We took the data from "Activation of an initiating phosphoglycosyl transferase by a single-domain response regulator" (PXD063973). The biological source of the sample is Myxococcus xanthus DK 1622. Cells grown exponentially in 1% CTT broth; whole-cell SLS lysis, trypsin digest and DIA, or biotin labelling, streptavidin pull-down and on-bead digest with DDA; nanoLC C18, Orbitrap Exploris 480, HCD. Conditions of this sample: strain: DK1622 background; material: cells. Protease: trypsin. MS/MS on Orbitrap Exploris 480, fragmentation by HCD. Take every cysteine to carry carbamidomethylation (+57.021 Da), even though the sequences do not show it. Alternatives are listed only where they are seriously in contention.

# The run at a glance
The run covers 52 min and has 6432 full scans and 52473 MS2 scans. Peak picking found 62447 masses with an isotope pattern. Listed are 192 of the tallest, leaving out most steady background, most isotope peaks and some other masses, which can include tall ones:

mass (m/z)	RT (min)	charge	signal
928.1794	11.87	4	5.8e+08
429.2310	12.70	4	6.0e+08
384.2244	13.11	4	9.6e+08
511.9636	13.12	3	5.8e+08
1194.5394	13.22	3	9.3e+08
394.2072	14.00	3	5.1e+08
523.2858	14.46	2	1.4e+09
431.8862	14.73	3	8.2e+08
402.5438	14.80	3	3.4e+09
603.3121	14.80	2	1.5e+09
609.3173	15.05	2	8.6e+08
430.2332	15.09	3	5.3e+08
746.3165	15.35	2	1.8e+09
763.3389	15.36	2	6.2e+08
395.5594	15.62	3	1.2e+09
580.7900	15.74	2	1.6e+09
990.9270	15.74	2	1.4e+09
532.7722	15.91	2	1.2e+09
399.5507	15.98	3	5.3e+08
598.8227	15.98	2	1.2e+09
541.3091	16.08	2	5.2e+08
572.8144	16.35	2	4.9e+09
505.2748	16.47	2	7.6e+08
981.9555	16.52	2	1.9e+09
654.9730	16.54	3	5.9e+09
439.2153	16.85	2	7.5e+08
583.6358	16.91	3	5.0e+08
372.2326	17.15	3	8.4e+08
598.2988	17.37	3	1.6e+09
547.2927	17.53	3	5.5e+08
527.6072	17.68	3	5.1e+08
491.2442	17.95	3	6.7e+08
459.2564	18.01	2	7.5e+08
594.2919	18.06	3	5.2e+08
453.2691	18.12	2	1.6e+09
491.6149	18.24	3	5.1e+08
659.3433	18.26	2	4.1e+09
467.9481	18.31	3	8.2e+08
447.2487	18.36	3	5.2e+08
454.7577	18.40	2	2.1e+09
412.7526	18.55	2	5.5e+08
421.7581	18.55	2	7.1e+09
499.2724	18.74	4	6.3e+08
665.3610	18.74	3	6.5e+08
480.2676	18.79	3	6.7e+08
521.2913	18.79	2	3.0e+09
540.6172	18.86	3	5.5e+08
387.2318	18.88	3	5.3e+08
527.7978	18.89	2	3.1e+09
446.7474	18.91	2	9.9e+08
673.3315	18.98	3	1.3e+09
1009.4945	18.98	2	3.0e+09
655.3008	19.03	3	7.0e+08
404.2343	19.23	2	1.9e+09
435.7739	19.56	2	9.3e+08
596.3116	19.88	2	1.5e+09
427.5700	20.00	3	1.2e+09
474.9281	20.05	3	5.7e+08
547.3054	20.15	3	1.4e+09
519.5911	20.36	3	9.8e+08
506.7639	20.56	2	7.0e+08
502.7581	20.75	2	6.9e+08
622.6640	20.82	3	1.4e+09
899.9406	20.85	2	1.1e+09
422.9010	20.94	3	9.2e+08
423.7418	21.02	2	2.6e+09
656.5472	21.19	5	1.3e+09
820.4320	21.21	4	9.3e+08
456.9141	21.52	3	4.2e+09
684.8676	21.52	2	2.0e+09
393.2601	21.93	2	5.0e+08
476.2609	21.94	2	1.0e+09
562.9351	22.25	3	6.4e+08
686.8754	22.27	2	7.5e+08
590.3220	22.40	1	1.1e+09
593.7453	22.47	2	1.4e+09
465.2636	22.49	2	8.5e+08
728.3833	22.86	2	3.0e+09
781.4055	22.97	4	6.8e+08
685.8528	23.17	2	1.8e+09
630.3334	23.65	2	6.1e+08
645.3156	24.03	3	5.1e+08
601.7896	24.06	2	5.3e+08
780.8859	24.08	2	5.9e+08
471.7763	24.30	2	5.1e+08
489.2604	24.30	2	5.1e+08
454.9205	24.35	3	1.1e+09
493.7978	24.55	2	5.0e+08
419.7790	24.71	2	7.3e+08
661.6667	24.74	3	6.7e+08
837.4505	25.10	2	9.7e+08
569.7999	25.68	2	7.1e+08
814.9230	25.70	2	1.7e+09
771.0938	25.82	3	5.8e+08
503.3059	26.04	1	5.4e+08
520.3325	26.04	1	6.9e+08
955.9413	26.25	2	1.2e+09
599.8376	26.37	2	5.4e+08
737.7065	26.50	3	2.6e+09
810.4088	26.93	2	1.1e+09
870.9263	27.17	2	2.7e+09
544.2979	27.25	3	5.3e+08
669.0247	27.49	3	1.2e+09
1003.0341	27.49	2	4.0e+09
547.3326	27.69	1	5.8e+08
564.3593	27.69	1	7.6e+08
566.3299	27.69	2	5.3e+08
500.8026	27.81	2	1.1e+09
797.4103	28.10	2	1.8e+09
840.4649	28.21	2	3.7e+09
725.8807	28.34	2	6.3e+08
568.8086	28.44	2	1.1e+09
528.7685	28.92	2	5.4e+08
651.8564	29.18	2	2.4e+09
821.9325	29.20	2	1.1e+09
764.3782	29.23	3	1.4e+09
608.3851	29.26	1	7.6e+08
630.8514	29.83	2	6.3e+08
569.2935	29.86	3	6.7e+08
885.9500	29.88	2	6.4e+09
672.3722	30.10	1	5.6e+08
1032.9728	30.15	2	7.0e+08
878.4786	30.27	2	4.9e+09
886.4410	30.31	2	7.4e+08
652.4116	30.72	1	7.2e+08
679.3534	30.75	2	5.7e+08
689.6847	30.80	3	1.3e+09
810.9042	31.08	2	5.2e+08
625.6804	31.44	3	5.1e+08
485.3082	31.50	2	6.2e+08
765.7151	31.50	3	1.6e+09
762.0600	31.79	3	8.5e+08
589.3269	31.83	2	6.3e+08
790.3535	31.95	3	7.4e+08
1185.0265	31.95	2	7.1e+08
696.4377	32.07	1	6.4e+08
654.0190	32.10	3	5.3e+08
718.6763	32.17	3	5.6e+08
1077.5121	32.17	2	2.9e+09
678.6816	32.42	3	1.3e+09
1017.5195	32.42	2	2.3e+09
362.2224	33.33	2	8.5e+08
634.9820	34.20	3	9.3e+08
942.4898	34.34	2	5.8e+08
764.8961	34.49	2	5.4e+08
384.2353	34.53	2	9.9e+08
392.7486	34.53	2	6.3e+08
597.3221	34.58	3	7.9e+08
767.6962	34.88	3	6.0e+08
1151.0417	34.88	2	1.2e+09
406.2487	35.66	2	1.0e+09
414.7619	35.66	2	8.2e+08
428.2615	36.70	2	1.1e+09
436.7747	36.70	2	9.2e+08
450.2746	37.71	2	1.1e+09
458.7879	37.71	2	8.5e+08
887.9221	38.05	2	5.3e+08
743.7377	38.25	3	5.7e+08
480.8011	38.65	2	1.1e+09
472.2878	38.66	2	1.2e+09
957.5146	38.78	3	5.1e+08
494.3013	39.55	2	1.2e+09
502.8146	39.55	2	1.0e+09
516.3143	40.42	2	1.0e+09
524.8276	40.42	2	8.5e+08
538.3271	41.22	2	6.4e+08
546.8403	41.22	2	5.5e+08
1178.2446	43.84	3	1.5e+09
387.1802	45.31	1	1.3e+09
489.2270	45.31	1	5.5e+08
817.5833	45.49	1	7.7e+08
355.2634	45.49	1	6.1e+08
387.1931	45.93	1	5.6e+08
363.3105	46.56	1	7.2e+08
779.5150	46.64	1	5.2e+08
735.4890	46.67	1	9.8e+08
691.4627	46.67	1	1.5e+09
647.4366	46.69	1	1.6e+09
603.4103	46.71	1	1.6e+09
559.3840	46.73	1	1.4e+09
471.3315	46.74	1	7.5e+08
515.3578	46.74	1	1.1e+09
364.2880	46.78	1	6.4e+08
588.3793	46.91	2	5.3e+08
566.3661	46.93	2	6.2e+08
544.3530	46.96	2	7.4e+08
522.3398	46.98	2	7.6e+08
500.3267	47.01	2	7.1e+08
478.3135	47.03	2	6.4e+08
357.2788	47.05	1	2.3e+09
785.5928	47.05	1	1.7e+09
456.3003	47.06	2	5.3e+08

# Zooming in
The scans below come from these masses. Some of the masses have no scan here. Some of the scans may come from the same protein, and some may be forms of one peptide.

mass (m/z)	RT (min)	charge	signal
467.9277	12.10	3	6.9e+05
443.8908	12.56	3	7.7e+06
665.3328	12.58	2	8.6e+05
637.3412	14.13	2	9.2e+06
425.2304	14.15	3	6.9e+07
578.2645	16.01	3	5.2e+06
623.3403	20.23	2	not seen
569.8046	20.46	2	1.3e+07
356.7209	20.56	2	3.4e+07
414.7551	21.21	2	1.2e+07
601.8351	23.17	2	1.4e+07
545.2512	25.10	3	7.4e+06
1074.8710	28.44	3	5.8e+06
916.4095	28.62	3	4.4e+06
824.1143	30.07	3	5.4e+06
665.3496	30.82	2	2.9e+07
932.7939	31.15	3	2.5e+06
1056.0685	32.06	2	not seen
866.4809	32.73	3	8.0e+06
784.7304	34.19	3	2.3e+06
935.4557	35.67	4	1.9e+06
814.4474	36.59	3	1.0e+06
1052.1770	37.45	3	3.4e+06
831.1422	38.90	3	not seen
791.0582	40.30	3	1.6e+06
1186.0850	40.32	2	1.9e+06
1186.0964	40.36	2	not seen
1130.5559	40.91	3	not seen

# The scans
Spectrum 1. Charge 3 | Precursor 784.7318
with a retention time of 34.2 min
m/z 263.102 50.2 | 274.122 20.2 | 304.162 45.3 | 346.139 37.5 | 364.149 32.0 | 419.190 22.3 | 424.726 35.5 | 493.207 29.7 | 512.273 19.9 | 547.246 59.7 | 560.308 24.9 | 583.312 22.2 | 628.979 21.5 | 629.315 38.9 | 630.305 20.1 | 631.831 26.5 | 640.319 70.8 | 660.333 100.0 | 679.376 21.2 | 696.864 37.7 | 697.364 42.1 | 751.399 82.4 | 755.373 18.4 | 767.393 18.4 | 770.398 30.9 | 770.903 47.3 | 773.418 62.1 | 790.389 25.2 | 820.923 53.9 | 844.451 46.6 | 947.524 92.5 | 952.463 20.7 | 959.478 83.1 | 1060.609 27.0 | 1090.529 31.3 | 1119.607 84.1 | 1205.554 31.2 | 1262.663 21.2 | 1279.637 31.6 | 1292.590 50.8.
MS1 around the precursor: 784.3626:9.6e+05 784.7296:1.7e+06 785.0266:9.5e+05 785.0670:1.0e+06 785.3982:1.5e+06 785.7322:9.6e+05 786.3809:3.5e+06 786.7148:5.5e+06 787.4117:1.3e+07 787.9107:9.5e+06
Fragment assignments:
304.16 y2 +ER
419.19 y3 +D
547.25 y4 +Q
274.12 y4++
660.33 y5 +L
773.42 y6 +L
844.45 y7 +A
959.48 y8 +D
1090.53 y9 +M
1205.55 y10 +D
1292.59 y11 +S
583.31 b5
751.40 b7 +PA
424.73 b8++ +P
947.52 b9 +V
1060.61 b10 +L
1262.66 b12 +SD
631.83 b12++
697.36 b13++ +M
790.39 b15++ +DA
512.27 int PVLSD
Shortlist:
1) KPVEEPAPVLSDMDALLQDER (99%)
Protein: Deoxyguanosinetriphosphate triphosphohydrolase (MXAN_5163, Q1D207)

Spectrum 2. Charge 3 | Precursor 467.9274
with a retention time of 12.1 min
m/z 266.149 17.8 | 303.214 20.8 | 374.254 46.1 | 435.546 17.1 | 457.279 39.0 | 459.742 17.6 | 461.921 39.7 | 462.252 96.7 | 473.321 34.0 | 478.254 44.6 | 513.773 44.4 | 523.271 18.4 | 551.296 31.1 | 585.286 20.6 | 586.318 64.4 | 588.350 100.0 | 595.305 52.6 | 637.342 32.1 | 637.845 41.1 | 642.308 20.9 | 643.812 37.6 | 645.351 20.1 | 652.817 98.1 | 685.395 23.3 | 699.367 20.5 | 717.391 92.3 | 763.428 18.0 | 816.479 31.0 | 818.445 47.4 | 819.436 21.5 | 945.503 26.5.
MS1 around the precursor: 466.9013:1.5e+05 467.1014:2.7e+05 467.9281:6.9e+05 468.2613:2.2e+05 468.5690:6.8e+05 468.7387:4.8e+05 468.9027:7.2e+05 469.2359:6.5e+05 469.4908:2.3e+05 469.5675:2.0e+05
Fragment assignments:
303.21 y2 +KR
374.25 y3 +A
473.32 y4 +V
588.35 y5 +D
717.39 y6 +E
945.50 y8 +EV
551.30 y10++ +GV
637.34 y12++ +TA
457.28 b5
586.32 b6 +E
685.40 b7 +V
699.37 y6-H2O
461.92 prec-H2O+++
462.25 prec-NH3+++
637.85 y12++ iso1
Shortlist:
1) KTAGVEVEDVAKR (99%)
Protein: Glycine dehydrogenase (decarboxylating) (gcvP, Q1D7X2)

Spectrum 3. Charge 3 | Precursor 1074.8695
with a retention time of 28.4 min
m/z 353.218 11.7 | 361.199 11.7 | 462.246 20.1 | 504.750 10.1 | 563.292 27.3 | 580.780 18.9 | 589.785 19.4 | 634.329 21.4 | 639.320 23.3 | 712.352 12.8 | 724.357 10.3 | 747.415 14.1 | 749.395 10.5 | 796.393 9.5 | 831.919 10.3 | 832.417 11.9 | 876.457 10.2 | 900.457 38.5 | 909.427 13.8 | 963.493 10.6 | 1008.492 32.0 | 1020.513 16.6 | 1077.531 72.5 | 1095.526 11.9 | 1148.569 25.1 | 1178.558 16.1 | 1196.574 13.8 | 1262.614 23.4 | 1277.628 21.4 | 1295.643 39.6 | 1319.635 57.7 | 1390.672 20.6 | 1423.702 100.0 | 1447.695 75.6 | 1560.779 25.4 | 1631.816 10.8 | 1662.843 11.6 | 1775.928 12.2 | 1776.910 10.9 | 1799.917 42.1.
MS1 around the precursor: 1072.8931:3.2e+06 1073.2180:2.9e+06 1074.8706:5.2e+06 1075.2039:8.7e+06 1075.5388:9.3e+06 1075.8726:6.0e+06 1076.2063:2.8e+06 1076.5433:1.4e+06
Fragment assignments:
361.20 y2 +WR
462.25 y3 +T
563.29 y4 +T
634.33 y5 +A
747.42 y6 +L
876.46 y7 +E
963.49 y8 +S
1020.51 y9 +G
1077.53 y10 +G
1148.57 y11 +A
1262.61 y12 +N
1319.64 y13 +G
1390.67 y14 +A
1447.70 y15 +G
724.36 y15++
1560.78 y16 +L
1631.82 y17 +A
1799.92 y19 +PA
900.46 y19++
749.40 b8
909.43 b9 +C
1008.49 b10 +V
504.75 b10++
1095.53 b11 +S
1196.57 b12 +T
1295.64 b13 +V
1423.70 b14 +Q
712.35 b14++
796.39 b16++ +PA
1662.84 b17 +A
831.92 b17++
1775.93 b18 +L
1178.56 b12-H2O
589.79 b12-H2O++
1277.63 b13-H2O
639.32 b13-H2O++
353.22 int PAAL
832.42 b17++ iso1
Shortlist:
1) ALLAGHDACVSTVQPAALGAGNAGGSELATTWR (99%)
Protein: Oxidoreductase, short chain dehydrogenase/reductase family (MXAN_1171, Q1DD42)

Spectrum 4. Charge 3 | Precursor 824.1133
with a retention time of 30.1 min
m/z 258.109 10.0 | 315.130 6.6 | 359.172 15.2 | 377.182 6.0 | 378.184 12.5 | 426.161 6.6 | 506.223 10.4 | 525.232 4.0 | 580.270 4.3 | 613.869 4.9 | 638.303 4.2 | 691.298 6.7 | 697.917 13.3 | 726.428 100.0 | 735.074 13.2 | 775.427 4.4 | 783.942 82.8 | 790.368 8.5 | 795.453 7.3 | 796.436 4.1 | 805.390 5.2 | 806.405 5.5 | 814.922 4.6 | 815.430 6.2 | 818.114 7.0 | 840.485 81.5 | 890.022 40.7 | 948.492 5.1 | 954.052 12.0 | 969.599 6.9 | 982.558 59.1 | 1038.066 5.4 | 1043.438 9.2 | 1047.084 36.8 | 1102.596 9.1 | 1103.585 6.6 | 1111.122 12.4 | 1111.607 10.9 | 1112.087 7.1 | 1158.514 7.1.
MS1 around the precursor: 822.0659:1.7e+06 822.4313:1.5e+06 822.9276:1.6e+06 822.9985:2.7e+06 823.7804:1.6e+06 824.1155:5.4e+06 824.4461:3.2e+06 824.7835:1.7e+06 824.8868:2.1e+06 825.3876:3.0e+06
Fragment assignments:
840.49 y15++
890.02 y16++ +V
1047.08 y20++
377.18 b4
691.30 b8
790.37 b9 +V
1038.07 y20-H2O++
359.17 b4-H2O
1103.59 b22-H2O++
818.11 prec-NH3+++
258.11 int DAA
315.13 int AGAD
Shortlist:
1) AYAAAGADVVLAARRLPELEDAAR picked at isotope +1 (60%)
Protein: Oxidoreductase, short-chain dehydrogenase/reductase family (MXAN_1977, Q1DAW1), if the peptide is right

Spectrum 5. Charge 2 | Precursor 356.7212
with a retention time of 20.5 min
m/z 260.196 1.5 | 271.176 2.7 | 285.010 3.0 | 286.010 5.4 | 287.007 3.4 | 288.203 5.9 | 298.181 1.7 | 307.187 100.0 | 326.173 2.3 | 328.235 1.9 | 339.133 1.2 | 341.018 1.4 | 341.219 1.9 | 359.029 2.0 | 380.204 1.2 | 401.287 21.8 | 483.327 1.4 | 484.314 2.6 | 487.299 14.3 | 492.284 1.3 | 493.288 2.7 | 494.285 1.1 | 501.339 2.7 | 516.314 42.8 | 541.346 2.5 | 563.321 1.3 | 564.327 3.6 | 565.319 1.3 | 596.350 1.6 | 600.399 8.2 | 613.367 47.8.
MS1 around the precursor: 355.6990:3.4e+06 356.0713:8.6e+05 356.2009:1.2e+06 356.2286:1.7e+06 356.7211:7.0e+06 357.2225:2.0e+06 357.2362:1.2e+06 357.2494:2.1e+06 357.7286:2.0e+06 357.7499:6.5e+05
Fragment assignments: nothing assigned
Shortlist: no reliable match

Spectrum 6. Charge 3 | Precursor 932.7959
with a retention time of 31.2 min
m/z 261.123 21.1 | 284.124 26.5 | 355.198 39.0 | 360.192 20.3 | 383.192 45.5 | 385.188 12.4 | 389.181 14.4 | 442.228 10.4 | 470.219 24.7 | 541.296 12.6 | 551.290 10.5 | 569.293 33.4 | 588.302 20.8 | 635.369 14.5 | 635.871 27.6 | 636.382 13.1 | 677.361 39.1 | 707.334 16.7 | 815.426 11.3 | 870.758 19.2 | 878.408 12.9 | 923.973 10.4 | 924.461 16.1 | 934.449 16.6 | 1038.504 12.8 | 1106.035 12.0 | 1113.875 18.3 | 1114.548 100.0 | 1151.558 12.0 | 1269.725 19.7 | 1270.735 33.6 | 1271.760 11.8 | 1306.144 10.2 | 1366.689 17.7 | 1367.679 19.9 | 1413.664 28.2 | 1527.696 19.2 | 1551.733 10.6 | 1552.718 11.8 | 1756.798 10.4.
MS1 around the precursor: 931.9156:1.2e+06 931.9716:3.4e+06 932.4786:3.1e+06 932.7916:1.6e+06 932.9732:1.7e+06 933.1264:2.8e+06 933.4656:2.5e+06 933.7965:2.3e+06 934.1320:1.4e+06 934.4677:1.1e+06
Fragment assignments:
677.36 y7
1413.66 y13
707.33 y13++
1527.70 y14 +N
878.41 y16++ +DI
1114.55 y20++
870.76 y24+++
470.22 b5
569.29 b6 +V
1106.04 y20-NH3++
551.29 b6-H2O
1366.69 b13-NH3
442.23 a5
541.30 a6
284.12 int PEG
360.19 int VPY
383.19 int PEGV
588.30 int PYVID
Shortlist:
1) VSPEGVPYVIDINPNCDLHPSAGFAK (60%)
Protein: D-ala D-ala ligase domain protein (MXAN_5951, Q1CZT5), if the peptide is right

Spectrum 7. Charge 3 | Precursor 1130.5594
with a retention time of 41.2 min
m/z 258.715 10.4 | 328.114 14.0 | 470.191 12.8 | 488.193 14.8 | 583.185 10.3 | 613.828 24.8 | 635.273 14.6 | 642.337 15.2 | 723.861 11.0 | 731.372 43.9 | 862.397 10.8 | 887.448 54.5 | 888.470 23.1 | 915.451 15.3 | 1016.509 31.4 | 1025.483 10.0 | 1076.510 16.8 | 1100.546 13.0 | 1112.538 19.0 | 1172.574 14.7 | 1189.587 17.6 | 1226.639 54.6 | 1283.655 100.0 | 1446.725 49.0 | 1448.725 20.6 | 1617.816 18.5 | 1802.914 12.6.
Fragment assignments:
731.37 y6
887.45 y8 +GV
1016.51 y9 +E
1226.64 y11 +PL
613.83 y11++
1283.66 y12 +G
642.34 y12++
1446.73 y13 +Y
723.86 y13++
1100.55 y21++
488.19 b5
635.27 b6 +F
862.40 b9 +GGL
1076.51 b11 +DV
1189.59 b12 +L
1112.54 y10-NH3
328.11 b3-H2O
470.19 b5-H2O
Shortlist:
1) ETDAAFGGLDVLVNNAGQGLYGPLEGVGEEQLR picked at isotope +1 (80%)
Protein: Oxidoreductase, short-chain dehydrogenase/reductase family (MXAN_1977, Q1DAW1), if the peptide is right

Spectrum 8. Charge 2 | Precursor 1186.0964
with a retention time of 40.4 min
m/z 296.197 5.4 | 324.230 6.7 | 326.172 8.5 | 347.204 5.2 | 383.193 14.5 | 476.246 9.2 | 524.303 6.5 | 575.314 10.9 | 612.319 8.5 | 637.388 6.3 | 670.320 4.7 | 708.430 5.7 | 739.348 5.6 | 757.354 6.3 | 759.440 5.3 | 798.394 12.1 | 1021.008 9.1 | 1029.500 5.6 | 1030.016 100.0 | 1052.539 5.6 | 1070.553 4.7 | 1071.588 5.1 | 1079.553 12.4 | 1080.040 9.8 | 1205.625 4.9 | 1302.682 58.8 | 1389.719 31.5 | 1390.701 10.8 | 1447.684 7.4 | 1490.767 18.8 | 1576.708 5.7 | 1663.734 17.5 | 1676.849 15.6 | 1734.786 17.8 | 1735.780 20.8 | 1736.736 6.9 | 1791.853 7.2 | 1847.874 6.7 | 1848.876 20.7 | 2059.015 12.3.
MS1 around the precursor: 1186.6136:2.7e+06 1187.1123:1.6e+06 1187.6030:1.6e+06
Fragment assignments:
612.32 y5
798.39 y6 +W
1447.68 y12
1576.71 y13 +E
1663.73 y14 +S
1734.79 y15 +A
1847.87 y16 +I
1029.50 y18++ +PI
524.30 b5
637.39 b6 +I
708.43 b7 +A
1021.01 y18-NH3++
324.23 int PII
326.17 int DPI
1735.78 y15 iso1
Shortlist:
1) VVDPIIASENSGEYVWGNFFK (90%)
Protein: Oxidoreductase, short chain dehydrogenase/reductase family (MXAN_1171, Q1DD42)

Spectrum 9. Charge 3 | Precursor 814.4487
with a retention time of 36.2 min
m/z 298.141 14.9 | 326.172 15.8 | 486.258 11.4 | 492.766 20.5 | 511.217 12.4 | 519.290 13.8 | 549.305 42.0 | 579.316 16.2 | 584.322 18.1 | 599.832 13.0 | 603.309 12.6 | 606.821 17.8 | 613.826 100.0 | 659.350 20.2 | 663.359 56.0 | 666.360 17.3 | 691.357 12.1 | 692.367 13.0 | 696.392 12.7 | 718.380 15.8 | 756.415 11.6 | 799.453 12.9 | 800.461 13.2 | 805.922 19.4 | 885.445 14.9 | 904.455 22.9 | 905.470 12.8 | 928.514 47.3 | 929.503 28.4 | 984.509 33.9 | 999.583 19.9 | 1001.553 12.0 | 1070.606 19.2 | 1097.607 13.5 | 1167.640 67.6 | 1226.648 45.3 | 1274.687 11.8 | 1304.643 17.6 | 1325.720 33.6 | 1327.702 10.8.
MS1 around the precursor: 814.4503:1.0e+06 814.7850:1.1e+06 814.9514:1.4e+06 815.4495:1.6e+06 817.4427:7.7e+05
Fragment assignments:
718.38 y6
928.51 y8 +PL
1167.64 y11 +PAA
584.32 y11++
486.26 b5
696.39 b7 +PI
1274.69 b13
Shortlist:
1) LAETAPIPAPEALPAAPLSLDEVR (60%)
Protein: Oxidoreductase, short chain dehydrogenase/reductase family (MXAN_1171, Q1DD42), if the peptide is right

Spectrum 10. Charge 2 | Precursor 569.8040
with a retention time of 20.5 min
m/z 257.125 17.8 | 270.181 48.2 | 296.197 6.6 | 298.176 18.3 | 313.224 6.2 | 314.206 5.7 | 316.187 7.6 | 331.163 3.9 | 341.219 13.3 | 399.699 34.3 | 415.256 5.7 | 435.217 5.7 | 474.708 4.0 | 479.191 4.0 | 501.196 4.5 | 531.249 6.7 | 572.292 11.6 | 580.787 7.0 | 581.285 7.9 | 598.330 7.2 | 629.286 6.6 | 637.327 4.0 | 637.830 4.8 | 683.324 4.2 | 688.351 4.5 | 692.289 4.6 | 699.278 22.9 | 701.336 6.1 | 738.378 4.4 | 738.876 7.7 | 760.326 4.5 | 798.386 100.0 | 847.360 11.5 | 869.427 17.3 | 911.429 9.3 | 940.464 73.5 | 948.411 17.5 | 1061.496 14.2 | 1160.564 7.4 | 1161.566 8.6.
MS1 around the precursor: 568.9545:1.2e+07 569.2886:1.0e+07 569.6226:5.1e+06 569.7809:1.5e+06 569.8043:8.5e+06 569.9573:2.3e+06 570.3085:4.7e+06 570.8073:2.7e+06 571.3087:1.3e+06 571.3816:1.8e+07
Fragment assignments:
572.29 y4
701.34 y5 +E
798.39 y6 +P
399.70 y6++
869.43 y7 +A
435.22 y7++
940.46 y8 +A
270.18 b3 +VVA
341.22 b4 +A
683.32 y5-H2O
313.22 a4
Shortlist:
1) VVAAPEWNRP (99%)
Protein: Glycine dehydrogenase (decarboxylating) (gcvP, Q1D7X2)

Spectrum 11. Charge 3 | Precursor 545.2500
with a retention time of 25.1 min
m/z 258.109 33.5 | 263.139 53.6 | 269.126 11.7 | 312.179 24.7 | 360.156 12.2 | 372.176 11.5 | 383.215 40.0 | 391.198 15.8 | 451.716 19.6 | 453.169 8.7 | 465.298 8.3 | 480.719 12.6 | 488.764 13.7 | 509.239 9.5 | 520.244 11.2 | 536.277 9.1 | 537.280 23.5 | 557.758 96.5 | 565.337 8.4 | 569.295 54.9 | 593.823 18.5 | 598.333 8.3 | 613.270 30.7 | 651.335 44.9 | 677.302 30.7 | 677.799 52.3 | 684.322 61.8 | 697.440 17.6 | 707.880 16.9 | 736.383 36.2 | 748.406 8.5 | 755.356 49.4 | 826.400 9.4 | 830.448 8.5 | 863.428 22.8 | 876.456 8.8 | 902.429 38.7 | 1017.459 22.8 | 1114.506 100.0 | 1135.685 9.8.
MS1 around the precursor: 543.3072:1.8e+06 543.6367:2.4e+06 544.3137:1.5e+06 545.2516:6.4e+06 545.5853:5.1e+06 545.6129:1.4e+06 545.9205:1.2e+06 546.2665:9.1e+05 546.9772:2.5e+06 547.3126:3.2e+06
Fragment assignments:
312.18 y2 +HR
383.22 y3 +A
569.30 y4 +W
684.32 y5 +D
755.36 y6 +A
902.43 y7 +F
451.72 y7++
1017.46 y8 +D
1114.51 y9 +P
557.76 y9++
263.14 b2 +YV
391.20 b3 +Q
520.24 b4 +E
613.27 y10-H2O++
677.30 y11-H2O++
677.80 y11-NH3++
258.11 int QE
360.16 int PDF
Shortlist:
1) YVQEPDFADWAHR (99%)
Protein: Oxidoreductase, short chain dehydrogenase/reductase family (MXAN_1171, Q1DD42)

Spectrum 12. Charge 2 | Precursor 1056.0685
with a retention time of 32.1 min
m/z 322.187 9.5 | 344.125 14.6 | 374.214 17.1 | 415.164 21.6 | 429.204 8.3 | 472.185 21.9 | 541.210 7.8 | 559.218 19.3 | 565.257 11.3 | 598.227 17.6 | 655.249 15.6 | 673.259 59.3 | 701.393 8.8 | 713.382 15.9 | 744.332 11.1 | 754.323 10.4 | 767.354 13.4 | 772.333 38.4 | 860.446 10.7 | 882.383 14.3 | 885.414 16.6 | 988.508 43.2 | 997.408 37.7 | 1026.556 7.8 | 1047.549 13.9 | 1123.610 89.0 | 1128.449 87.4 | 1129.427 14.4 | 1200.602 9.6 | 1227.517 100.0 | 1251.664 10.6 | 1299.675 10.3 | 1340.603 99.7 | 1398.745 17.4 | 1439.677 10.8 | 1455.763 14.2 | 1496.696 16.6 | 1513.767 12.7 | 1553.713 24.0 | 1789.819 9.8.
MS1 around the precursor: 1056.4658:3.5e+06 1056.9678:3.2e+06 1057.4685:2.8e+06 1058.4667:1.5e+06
Fragment assignments:
374.21 y4
701.39 y7 +IVD
1026.56 y10 +PLD
1123.61 y11 +P
1251.66 y12 +Q
1398.75 y13 +F
1513.77 y14 +D
713.38 b6
860.45 b7 +F
988.51 b8 +Q
1047.55 prec-NH3++
Shortlist:
1) KVQELDFQPPLDIVDGAAR (90%)
Protein: Oxidoreductase, short chain dehydrogenase/reductase family (MXAN_1171, Q1DD42)

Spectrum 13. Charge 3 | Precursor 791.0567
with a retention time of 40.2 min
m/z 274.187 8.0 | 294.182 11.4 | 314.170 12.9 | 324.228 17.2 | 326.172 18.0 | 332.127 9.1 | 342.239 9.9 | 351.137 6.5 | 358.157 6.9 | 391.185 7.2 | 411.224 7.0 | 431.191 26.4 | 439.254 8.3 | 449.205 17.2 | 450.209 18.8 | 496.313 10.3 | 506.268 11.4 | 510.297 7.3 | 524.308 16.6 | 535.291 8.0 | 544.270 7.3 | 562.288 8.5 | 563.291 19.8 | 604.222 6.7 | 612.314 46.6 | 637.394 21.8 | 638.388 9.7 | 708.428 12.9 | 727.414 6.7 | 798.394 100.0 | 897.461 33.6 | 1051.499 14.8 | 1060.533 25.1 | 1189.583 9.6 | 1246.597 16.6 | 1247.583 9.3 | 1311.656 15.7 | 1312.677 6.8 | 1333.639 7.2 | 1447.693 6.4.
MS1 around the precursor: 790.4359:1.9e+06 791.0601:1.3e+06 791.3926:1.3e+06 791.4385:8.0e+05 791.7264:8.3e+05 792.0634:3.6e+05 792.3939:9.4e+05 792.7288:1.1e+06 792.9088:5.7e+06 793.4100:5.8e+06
The same neutral mass as scan 8, at another charge and at about the same time. The peaks in common include scan 8's b5, b6, b7, y5 and y6.
Fragment assignments:
294.18 y2 +FK
612.31 y5 +GNF
798.39 y6 +W
897.46 y7 +V
1060.53 y8 +Y
1189.58 y9 +E
1246.60 y10 +G
1333.64 y11 +S
314.17 b3 +VVD
411.22 b4 +P
524.31 b5 +I
637.39 b6 +I
708.43 b7 +A
1311.66 b13
391.19 y6-NH3++
496.31 a5
324.23 int PII
326.17 int DPI
439.25 int DPII
449.21 int GEYV
Shortlist:
1) VVDPIIASENSGEYVWGNFFK (99%)
Protein: Oxidoreductase, short chain dehydrogenase/reductase family (MXAN_1171, Q1DD42)

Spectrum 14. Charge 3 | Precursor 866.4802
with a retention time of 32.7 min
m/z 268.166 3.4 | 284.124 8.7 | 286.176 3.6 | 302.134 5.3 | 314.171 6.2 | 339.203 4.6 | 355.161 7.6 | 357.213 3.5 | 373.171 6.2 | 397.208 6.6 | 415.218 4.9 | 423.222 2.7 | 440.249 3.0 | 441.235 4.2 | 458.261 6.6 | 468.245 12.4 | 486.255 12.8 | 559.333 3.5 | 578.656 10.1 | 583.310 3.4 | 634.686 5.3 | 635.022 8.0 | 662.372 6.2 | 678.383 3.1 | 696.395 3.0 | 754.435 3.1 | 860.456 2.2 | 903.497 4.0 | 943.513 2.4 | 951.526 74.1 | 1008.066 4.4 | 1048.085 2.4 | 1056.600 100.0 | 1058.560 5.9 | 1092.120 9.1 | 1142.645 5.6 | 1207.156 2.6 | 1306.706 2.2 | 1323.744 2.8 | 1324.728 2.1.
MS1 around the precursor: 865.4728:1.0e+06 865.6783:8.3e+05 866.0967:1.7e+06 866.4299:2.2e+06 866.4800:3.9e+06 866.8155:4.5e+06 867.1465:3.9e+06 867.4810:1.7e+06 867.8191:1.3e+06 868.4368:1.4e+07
Fragment assignments:
559.33 y4
1323.74 y12
662.37 y12++
754.44 y14++ +AL
951.53 y18++
1008.07 y19++ +I
1056.60 y20++ +P
1092.12 y21++ +A
1142.65 y22++ +T
1207.16 y23++ +E
314.17 b3 +LAE
415.22 b4 +T
486.26 b5 +A
583.31 b6 +P
696.40 b7 +I
1306.71 y12-NH3
1048.09 y20-NH3++
397.21 b4-H2O
468.25 b5-H2O
678.38 b7-H2O
943.51 b10-H2O
286.18 a3
458.26 a5
284.12 int AET-H2O
302.13 int AET
373.17 int AETA
Shortlist:
1) LAETAPIPAPEALPAAPLSLDEVRR (90%)
Protein: Oxidoreductase, short chain dehydrogenase/reductase family (MXAN_1171, Q1DD42)

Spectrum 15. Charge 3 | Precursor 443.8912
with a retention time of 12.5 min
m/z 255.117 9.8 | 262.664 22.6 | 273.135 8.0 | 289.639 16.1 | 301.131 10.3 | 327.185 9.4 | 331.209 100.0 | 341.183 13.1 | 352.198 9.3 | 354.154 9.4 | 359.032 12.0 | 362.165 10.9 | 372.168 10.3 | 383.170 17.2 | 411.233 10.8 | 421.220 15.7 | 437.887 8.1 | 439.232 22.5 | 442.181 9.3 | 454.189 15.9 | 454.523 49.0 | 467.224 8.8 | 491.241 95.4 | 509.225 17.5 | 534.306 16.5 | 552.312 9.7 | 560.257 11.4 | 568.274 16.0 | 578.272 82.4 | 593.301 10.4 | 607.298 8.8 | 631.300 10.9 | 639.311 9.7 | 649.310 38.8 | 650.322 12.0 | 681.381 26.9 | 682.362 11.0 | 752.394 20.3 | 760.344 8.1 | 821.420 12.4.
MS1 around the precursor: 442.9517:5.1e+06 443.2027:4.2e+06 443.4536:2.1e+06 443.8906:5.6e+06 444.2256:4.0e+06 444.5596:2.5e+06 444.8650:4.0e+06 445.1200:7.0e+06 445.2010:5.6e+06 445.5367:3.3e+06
Fragment assignments:
331.21 y3 +VGR
491.24 y4 +C
578.27 y5 +S
289.64 y5++
649.31 y6 +A
352.20 b3 +LTH
439.23 b4 +S
552.31 b5 +I
341.18 b6++ +E
752.39 b7 +A
560.26 y5-H2O
631.30 y6-H2O
760.34 y7-H2O
421.22 b4-H2O
534.31 b5-H2O
821.42 b8-H2O
411.23 a4
437.89 prec-H2O+++
467.22 int HSIE
Shortlist:
1) LTHSIEASCVGR (99%)
Protein: Deoxyguanosinetriphosphate triphosphohydrolase (MXAN_5163, Q1D207)

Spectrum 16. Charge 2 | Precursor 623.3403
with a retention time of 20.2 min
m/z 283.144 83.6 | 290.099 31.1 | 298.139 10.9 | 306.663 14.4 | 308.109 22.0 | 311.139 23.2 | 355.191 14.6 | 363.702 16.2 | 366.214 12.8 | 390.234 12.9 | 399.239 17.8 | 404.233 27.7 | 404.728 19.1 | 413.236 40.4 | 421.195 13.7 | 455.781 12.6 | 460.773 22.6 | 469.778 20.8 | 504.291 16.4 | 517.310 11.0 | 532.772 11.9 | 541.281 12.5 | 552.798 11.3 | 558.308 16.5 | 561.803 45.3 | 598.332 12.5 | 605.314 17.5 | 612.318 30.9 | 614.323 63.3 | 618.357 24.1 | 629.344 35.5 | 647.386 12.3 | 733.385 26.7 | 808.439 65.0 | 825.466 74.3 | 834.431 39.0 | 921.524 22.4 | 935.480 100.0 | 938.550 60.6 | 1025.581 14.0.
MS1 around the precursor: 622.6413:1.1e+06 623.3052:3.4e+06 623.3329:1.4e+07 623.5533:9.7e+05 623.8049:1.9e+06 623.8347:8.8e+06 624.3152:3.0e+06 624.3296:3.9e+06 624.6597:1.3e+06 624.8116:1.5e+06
Fragment assignments:
647.39 y5
Shortlist:
1) LNAHYPVLYR (50%)
Protein: Glycine dehydrogenase (decarboxylating) (gcvP, Q1D7X2), if the peptide is right

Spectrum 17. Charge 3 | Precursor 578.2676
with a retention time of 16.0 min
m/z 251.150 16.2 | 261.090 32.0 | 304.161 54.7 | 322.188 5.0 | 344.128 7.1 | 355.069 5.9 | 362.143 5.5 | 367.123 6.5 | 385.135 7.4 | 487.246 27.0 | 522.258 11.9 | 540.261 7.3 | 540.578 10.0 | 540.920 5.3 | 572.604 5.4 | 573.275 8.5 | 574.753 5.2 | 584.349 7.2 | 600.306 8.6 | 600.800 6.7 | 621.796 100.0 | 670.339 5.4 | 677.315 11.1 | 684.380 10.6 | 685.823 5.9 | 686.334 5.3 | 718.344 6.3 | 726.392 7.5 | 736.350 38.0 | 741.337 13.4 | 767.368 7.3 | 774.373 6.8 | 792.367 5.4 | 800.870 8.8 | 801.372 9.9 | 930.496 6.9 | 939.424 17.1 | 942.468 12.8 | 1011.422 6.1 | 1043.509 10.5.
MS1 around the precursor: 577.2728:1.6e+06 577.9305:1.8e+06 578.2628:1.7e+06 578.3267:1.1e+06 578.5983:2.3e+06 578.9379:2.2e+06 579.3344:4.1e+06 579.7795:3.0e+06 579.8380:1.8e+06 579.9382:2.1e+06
Fragment assignments:
304.16 y2 +ER
726.39 y6
942.47 y8 +SE
1043.51 y9 +T
522.26 y9++
600.31 y11++ +GV
736.35 y14-NH3++
385.14 b4-H2O
Shortlist:
1) EDASMGVTSESVVHER (90%)
Protein: D-ala D-ala ligase domain protein (MXAN_5951, Q1CZT5)

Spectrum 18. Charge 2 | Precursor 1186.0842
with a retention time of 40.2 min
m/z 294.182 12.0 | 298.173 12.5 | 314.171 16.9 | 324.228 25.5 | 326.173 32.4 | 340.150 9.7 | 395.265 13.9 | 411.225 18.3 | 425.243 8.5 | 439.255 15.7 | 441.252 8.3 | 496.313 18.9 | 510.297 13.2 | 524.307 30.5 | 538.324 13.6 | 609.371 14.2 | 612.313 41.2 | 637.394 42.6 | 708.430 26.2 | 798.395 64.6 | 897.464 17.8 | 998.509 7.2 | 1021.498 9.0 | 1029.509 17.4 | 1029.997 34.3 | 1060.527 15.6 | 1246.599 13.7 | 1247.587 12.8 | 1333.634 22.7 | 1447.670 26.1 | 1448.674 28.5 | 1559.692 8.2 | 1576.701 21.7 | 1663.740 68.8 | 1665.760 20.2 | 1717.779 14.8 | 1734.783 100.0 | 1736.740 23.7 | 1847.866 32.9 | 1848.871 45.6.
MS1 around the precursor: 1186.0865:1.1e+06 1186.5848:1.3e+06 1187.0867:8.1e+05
The same neutral mass as scan 13, at another charge and at about the same time. The peaks in common include that scan's b7, y2, y5, y6, y7, y8, y10 and y11.
Fragment assignments:
294.18 y2 +FK
441.25 y3 +F
612.31 y5 +GN
798.40 y6 +W
897.46 y7 +V
1060.53 y8 +Y
1246.60 y10 +GE
1333.63 y11 +S
1447.67 y12 +N
1576.70 y13 +E
1663.74 y14 +S
1734.78 y15 +A
1847.87 y16 +I
1029.51 y18++ +PI
314.17 b3 +VVD
411.23 b4 +P
524.31 b5 +I
637.39 b6 +I
708.43 b7 +A
1559.69 y13-NH3
496.31 a5
324.23 int PII
326.17 int DPI
395.27 int PIIA
425.24 int VDPI
439.26 int DPII
1448.67 y12 iso1
1848.87 y16 iso1
Shortlist:
1) VVDPIIASENSGEYVWGNFFK (99%)
Protein: Oxidoreductase, short chain dehydrogenase/reductase family (MXAN_1171, Q1DD42)

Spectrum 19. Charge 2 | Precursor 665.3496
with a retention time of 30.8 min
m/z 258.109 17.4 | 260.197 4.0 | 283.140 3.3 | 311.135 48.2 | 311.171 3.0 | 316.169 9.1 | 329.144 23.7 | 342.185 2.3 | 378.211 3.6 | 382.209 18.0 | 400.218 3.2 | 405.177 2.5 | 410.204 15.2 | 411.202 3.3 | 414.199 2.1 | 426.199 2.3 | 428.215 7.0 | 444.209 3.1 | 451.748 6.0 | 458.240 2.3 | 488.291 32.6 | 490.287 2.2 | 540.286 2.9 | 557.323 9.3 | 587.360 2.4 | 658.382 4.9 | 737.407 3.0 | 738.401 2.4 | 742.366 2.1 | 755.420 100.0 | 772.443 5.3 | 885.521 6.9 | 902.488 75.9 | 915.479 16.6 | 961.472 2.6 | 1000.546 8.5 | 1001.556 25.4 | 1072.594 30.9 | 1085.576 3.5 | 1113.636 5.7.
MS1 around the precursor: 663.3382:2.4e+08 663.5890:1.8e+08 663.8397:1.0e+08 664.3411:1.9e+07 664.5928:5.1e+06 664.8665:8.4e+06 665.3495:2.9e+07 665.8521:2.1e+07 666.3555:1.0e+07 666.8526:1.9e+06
Fragment assignments:
557.32 y4
755.42 y6 +PT
378.21 y6++
902.49 y7 +F
451.75 y7++
1001.56 y8 +V
1072.59 y9 +A
258.11 b2 +EQ
329.14 b3 +A
428.22 b4 +V
737.41 y6-H2O
738.40 y6-NH3
311.14 b3-H2O
410.20 b4-H2O
400.22 a4
Shortlist:
1) EQAVFPTPWVR (99%)
Protein: Glycine dehydrogenase (decarboxylating) (gcvP, Q1D7X2)

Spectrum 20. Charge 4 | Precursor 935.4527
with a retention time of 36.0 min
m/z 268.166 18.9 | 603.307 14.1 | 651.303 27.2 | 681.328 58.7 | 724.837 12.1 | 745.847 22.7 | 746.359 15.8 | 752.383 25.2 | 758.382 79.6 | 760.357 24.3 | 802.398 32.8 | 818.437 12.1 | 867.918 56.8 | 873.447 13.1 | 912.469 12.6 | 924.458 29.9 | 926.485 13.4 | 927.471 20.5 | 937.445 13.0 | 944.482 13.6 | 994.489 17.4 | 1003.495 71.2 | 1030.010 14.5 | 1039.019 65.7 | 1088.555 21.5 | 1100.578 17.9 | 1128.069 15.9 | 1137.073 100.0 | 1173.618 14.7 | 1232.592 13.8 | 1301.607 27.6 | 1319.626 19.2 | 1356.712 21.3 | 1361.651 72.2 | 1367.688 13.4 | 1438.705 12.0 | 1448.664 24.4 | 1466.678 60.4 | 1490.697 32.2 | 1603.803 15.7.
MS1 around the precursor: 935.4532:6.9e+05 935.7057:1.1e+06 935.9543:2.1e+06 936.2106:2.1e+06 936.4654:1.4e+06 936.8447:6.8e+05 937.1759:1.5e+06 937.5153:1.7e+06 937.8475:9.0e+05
Fragment assignments:
603.31 y5
818.44 y7 +SK
1361.65 y12
681.33 y12++
1490.70 y13 +E
745.85 y13++
1603.80 y14 +I
802.40 y14++
867.92 y15++ +M
924.46 y16++ +L
1003.50 y18++ +GT
1039.02 y19++ +A
1088.56 y20++ +V
1137.07 y21++ +P
758.38 y21+++
1232.59 b11
1319.63 b12 +S
1466.68 b13 +F
994.49 y18-H2O++
1030.01 y19-H2O++
1128.07 y21-H2O++
1301.61 b12-H2O
651.30 b12-H2O++
1448.66 b13-H2O
724.84 b13-H2O++
937.45 b18-H2O++
268.17 int PVA
Shortlist:
1) LMDYGFHAPTVSFPVAGTLMIEPTESESKAELDR (90%)
Protein: Glycine dehydrogenase (decarboxylating) (gcvP, Q1D7X2)

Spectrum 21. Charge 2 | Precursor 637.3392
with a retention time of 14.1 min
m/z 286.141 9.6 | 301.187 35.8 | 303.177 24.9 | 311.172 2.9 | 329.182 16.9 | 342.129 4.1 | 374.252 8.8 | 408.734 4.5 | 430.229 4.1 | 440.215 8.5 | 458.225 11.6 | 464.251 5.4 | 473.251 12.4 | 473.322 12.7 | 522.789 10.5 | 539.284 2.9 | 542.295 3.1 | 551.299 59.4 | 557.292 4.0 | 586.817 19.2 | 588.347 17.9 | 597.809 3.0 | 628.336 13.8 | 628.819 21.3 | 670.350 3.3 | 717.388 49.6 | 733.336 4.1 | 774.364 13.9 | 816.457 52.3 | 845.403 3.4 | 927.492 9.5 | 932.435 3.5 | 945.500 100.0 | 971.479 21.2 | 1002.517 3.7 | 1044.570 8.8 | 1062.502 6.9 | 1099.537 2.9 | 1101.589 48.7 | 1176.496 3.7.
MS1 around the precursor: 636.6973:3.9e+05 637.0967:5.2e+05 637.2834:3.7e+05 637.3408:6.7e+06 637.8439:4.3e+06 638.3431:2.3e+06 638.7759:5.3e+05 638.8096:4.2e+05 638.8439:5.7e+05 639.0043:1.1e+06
Compared with scan 2, this peptide measures about 128.10 Da lighter. Shared peaks include that scan's y3, y4, y5, y6, y8 and y10++. Shifted by that mass: that scan's b5 to 329.18 (b4 here), b6 to 458.23 (b5 here), b7 to 557.29 (b6 here).
Fragment assignments:
374.25 y3 +AKR
473.32 y4 +V
588.35 y5 +D
717.39 y6 +E
816.46 y7 +V
408.73 y7++
945.50 y8 +E
473.25 y8++
1044.57 y9 +V
522.79 y9++
1101.59 y10 +G
551.30 y10++
586.82 y11++ +A
329.18 b4
458.23 b5 +E
557.29 b6 +V
927.49 y8-H2O
464.25 y8-H2O++
542.30 y10-H2O++
311.17 b4-H2O
440.22 b5-H2O
539.28 b6-H2O
301.19 a4
430.23 a5
628.34 prec-H2O++
286.14 int GVE
Shortlist:
1) TAGVEVEDVAKR (99%)
Protein: Glycine dehydrogenase (decarboxylating) (gcvP, Q1D7X2)

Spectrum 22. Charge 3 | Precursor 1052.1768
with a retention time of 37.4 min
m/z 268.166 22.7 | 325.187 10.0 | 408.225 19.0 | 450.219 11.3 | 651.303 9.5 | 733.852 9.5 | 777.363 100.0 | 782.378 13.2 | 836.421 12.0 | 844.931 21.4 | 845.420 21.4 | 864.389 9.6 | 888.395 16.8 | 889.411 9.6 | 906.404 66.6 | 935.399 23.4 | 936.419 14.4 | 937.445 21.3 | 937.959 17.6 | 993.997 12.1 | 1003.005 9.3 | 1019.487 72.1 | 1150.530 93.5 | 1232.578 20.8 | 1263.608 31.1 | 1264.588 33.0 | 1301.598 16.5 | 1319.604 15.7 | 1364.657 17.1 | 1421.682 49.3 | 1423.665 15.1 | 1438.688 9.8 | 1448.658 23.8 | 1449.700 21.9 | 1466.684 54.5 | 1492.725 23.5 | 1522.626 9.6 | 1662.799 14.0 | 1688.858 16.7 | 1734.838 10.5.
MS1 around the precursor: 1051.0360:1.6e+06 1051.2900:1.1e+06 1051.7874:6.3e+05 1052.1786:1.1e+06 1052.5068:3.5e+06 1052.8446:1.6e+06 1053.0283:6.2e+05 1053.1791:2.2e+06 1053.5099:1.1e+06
Compared with scan 20, this peptide measures about 584.27 Da lighter. Shared peaks include that scan's b11, b12 and b13. Moved by the same mass, divided by the ion's charge: that scan's y12 to 777.36 (y7 here), y13 to 906.40 (y8 here), y21++ to 844.93 (y16++ here).
Fragment assignments:
450.22 y4
777.36 y7 +PTE
906.40 y8 +E
1019.49 y9 +I
1150.53 y10 +M
1263.61 y11 +L
1364.66 y12 +T
1421.68 y13 +G
1492.73 y14 +A
1688.86 y16 +PV
844.93 y16++
935.40 b8
1232.58 b11 +PTV
1319.60 b12 +S
1466.68 b13 +F
733.85 b13++
782.38 b14++ +P
1662.80 b15 +V
1003.01 b19++
888.40 y8-H2O
836.42 y16-NH3++
1301.60 b12-H2O
651.30 b12-H2O++
1448.66 b13-H2O
937.45 b18-H2O++
994.00 b19-H2O++
1438.69 a13
268.17 int PVA
325.19 int PVAG
Shortlist:
1) LMDYGFHAPTVSFPVAGTLMIEPTESESK (99%)
Protein: Glycine dehydrogenase (decarboxylating) (gcvP, Q1D7X2)

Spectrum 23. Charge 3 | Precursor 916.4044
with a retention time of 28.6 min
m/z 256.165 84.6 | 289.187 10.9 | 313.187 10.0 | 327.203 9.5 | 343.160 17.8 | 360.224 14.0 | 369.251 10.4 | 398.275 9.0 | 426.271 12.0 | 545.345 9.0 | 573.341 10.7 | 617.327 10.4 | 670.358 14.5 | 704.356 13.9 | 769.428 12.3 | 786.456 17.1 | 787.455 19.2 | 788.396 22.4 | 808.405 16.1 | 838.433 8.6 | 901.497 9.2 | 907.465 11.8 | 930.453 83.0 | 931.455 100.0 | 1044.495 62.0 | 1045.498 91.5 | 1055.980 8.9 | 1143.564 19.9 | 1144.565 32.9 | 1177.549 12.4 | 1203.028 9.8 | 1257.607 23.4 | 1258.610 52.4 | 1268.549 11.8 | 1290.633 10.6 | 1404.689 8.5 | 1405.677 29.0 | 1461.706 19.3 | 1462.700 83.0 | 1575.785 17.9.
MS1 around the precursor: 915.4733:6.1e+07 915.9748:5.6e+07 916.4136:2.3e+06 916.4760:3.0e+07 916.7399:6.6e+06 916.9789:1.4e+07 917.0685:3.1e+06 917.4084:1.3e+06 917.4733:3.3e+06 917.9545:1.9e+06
Fragment assignments:
808.41 y7
1268.55 y11
1055.98 y19++
1203.03 y21++ +YM
343.16 b3 +DNI
Shortlist:
1) DNIYMNAVDTGWVTDEDPAQHAER (60%)
Protein: Oxidoreductase, short chain dehydrogenase/reductase family (MXAN_1171, Q1DD42), if the peptide is right
Probably mixed in: GVVLGFNVNPESGAEAAAK/2 at m/z 915.47, with b3 256.17, y3 289.19, y4 360.22, b4 369.25, b5 426.27, b6 573.34, y7 617.33, y8 704.36, b8 786.46, y10 930.45, y11 1044.50, y12 1143.56, y13 1257.61

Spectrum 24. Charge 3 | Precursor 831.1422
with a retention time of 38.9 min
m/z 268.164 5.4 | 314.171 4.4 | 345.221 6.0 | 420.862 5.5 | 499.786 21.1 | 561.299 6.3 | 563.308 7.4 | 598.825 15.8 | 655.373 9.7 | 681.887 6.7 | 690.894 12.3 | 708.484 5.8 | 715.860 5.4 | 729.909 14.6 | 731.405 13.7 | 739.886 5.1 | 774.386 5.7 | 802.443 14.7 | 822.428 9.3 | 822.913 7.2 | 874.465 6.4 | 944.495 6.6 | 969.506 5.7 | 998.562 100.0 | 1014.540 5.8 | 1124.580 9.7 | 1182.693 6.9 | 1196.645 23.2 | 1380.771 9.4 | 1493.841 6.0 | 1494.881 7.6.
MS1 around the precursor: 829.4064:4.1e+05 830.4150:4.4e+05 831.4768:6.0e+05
Fragment assignments:
345.22 y3 +GIR
561.30 y5 +TD
731.41 y7 +GL
802.44 y8 +A
998.56 y10 +PV
499.79 y10++
1182.69 y12 +AI
563.31 b11++
1196.65 b12 +A
598.83 b12++
655.37 b13++ +L
1380.77 b14 +A
690.89 b14++
1493.84 b15 +I
681.89 b14-H2O++
268.16 int PVA
314.17 int AEL
Shortlist:
1) KVPTAELTLDGALAIPVAGLTDGIR (90%)
Protein: Acyl-CoA dehydrogenase (MXAN_3978, Q1D5B5)

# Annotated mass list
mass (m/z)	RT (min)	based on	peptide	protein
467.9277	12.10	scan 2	KTAGVEVEDVAKR	gcvP
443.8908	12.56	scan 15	LTHSIEASCVGR	Deoxyguanosinetriphosphate triphosphohydrolase (Q1D207)
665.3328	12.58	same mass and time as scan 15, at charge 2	LTHSIEASCVGR	Deoxyguanosinetriphosphate triphosphohydrolase (Q1D207)
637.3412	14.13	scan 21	TAGVEVEDVAKR	gcvP
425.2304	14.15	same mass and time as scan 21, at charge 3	TAGVEVEDVAKR	gcvP
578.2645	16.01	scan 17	EDASMGVTSESVVHER	D-ala D-ala ligase domain protein (Q1CZT5)
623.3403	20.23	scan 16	LNAHYPVLYR (uncertain)	gcvP, if the peptide is right
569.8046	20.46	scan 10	VVAAPEWNRP	gcvP
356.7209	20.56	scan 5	not assigned	-
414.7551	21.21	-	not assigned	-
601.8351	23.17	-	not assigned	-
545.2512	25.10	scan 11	YVQEPDFADWAHR	Oxidoreductase, short chain dehydrogenase/reductase family (Q1DD42)
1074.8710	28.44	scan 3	ALLAGHDACVSTVQPAALGAGNAGGSELATTWR	Oxidoreductase, short chain dehydrogenase/reductase family (Q1DD42)
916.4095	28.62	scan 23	DNIYMNAVDTGWVTDEDPAQHAER (uncertain)	Oxidoreductase, short chain dehydrogenase/reductase family (Q1DD42), if the peptide is right
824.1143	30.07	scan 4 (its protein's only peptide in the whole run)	AYAAAGADVVLAARRLPELEDAAR picked at isotope +1 (uncertain)	Oxidoreductase, short-chain dehydrogenase/reductase family (Q1DAW1), if the peptide is right (rests on one peptide)
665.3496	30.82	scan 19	EQAVFPTPWVR	gcvP
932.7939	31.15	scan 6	VSPEGVPYVIDINPNCDLHPSAGFAK (uncertain)	D-ala D-ala ligase domain protein (Q1CZT5), if the peptide is right
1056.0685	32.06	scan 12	KVQELDFQPPLDIVDGAAR	Oxidoreductase, short chain dehydrogenase/reductase family (Q1DD42)
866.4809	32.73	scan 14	LAETAPIPAPEALPAAPLSLDEVRR	Oxidoreductase, short chain dehydrogenase/reductase family (Q1DD42)
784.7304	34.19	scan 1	KPVEEPAPVLSDMDALLQDER	Deoxyguanosinetriphosphate triphosphohydrolase (Q1D207)
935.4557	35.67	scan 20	LMDYGFHAPTVSFPVAGTLMIEPTESESKAELDR	gcvP
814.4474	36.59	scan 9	LAETAPIPAPEALPAAPLSLDEVR (uncertain)	Oxidoreductase, short chain dehydrogenase/reductase family (Q1DD42), if the peptide is right
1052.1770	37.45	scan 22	LMDYGFHAPTVSFPVAGTLMIEPTESESK	gcvP
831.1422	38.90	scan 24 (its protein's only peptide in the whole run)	KVPTAELTLDGALAIPVAGLTDGIR	Acyl-CoA dehydrogenase (Q1D5B5) (rests on one peptide)
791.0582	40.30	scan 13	VVDPIIASENSGEYVWGNFFK	Oxidoreductase, short chain dehydrogenase/reductase family (Q1DD42)
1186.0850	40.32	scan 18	VVDPIIASENSGEYVWGNFFK	Oxidoreductase, short chain dehydrogenase/reductase family (Q1DD42)
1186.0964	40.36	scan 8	VVDPIIASENSGEYVWGNFFK	Oxidoreductase, short chain dehydrogenase/reductase family (Q1DD42)
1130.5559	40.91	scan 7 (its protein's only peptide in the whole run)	ETDAAFGGLDVLVNNAGQGLYGPLEGVGEEQLR picked at isotope +1 (uncertain)	Oxidoreductase, short-chain dehydrogenase/reductase family (Q1DAW1), if the peptide is right (rests on one peptide)

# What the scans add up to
- Scans 1 and 15: 2 peptides of Deoxyguanosinetriphosphate triphosphohydrolase (MXAN_5163, Q1D207). These scans cover residues 6-26 and 64-75 of its 472 residues.
- Scans 2, 10, 19, 20, 21 and 22: 6 peptides of Glycine dehydrogenase (decarboxylating) (gcvP, Q1D7X2). These scans cover residues 826-872, 908-917 and 921-931 of its 971 residues. Scan 16 may belong here too.
- Scans 3, 8, 11, 12, 13, 14 and 18: 5 peptides of Oxidoreductase, short chain dehydrogenase/reductase family (MXAN_1171, Q1DD42). These scans cover residues 3-27, 208-220, 286-318 and 480-519 of its 526 residues. Scans 9 and 23 may belong here too.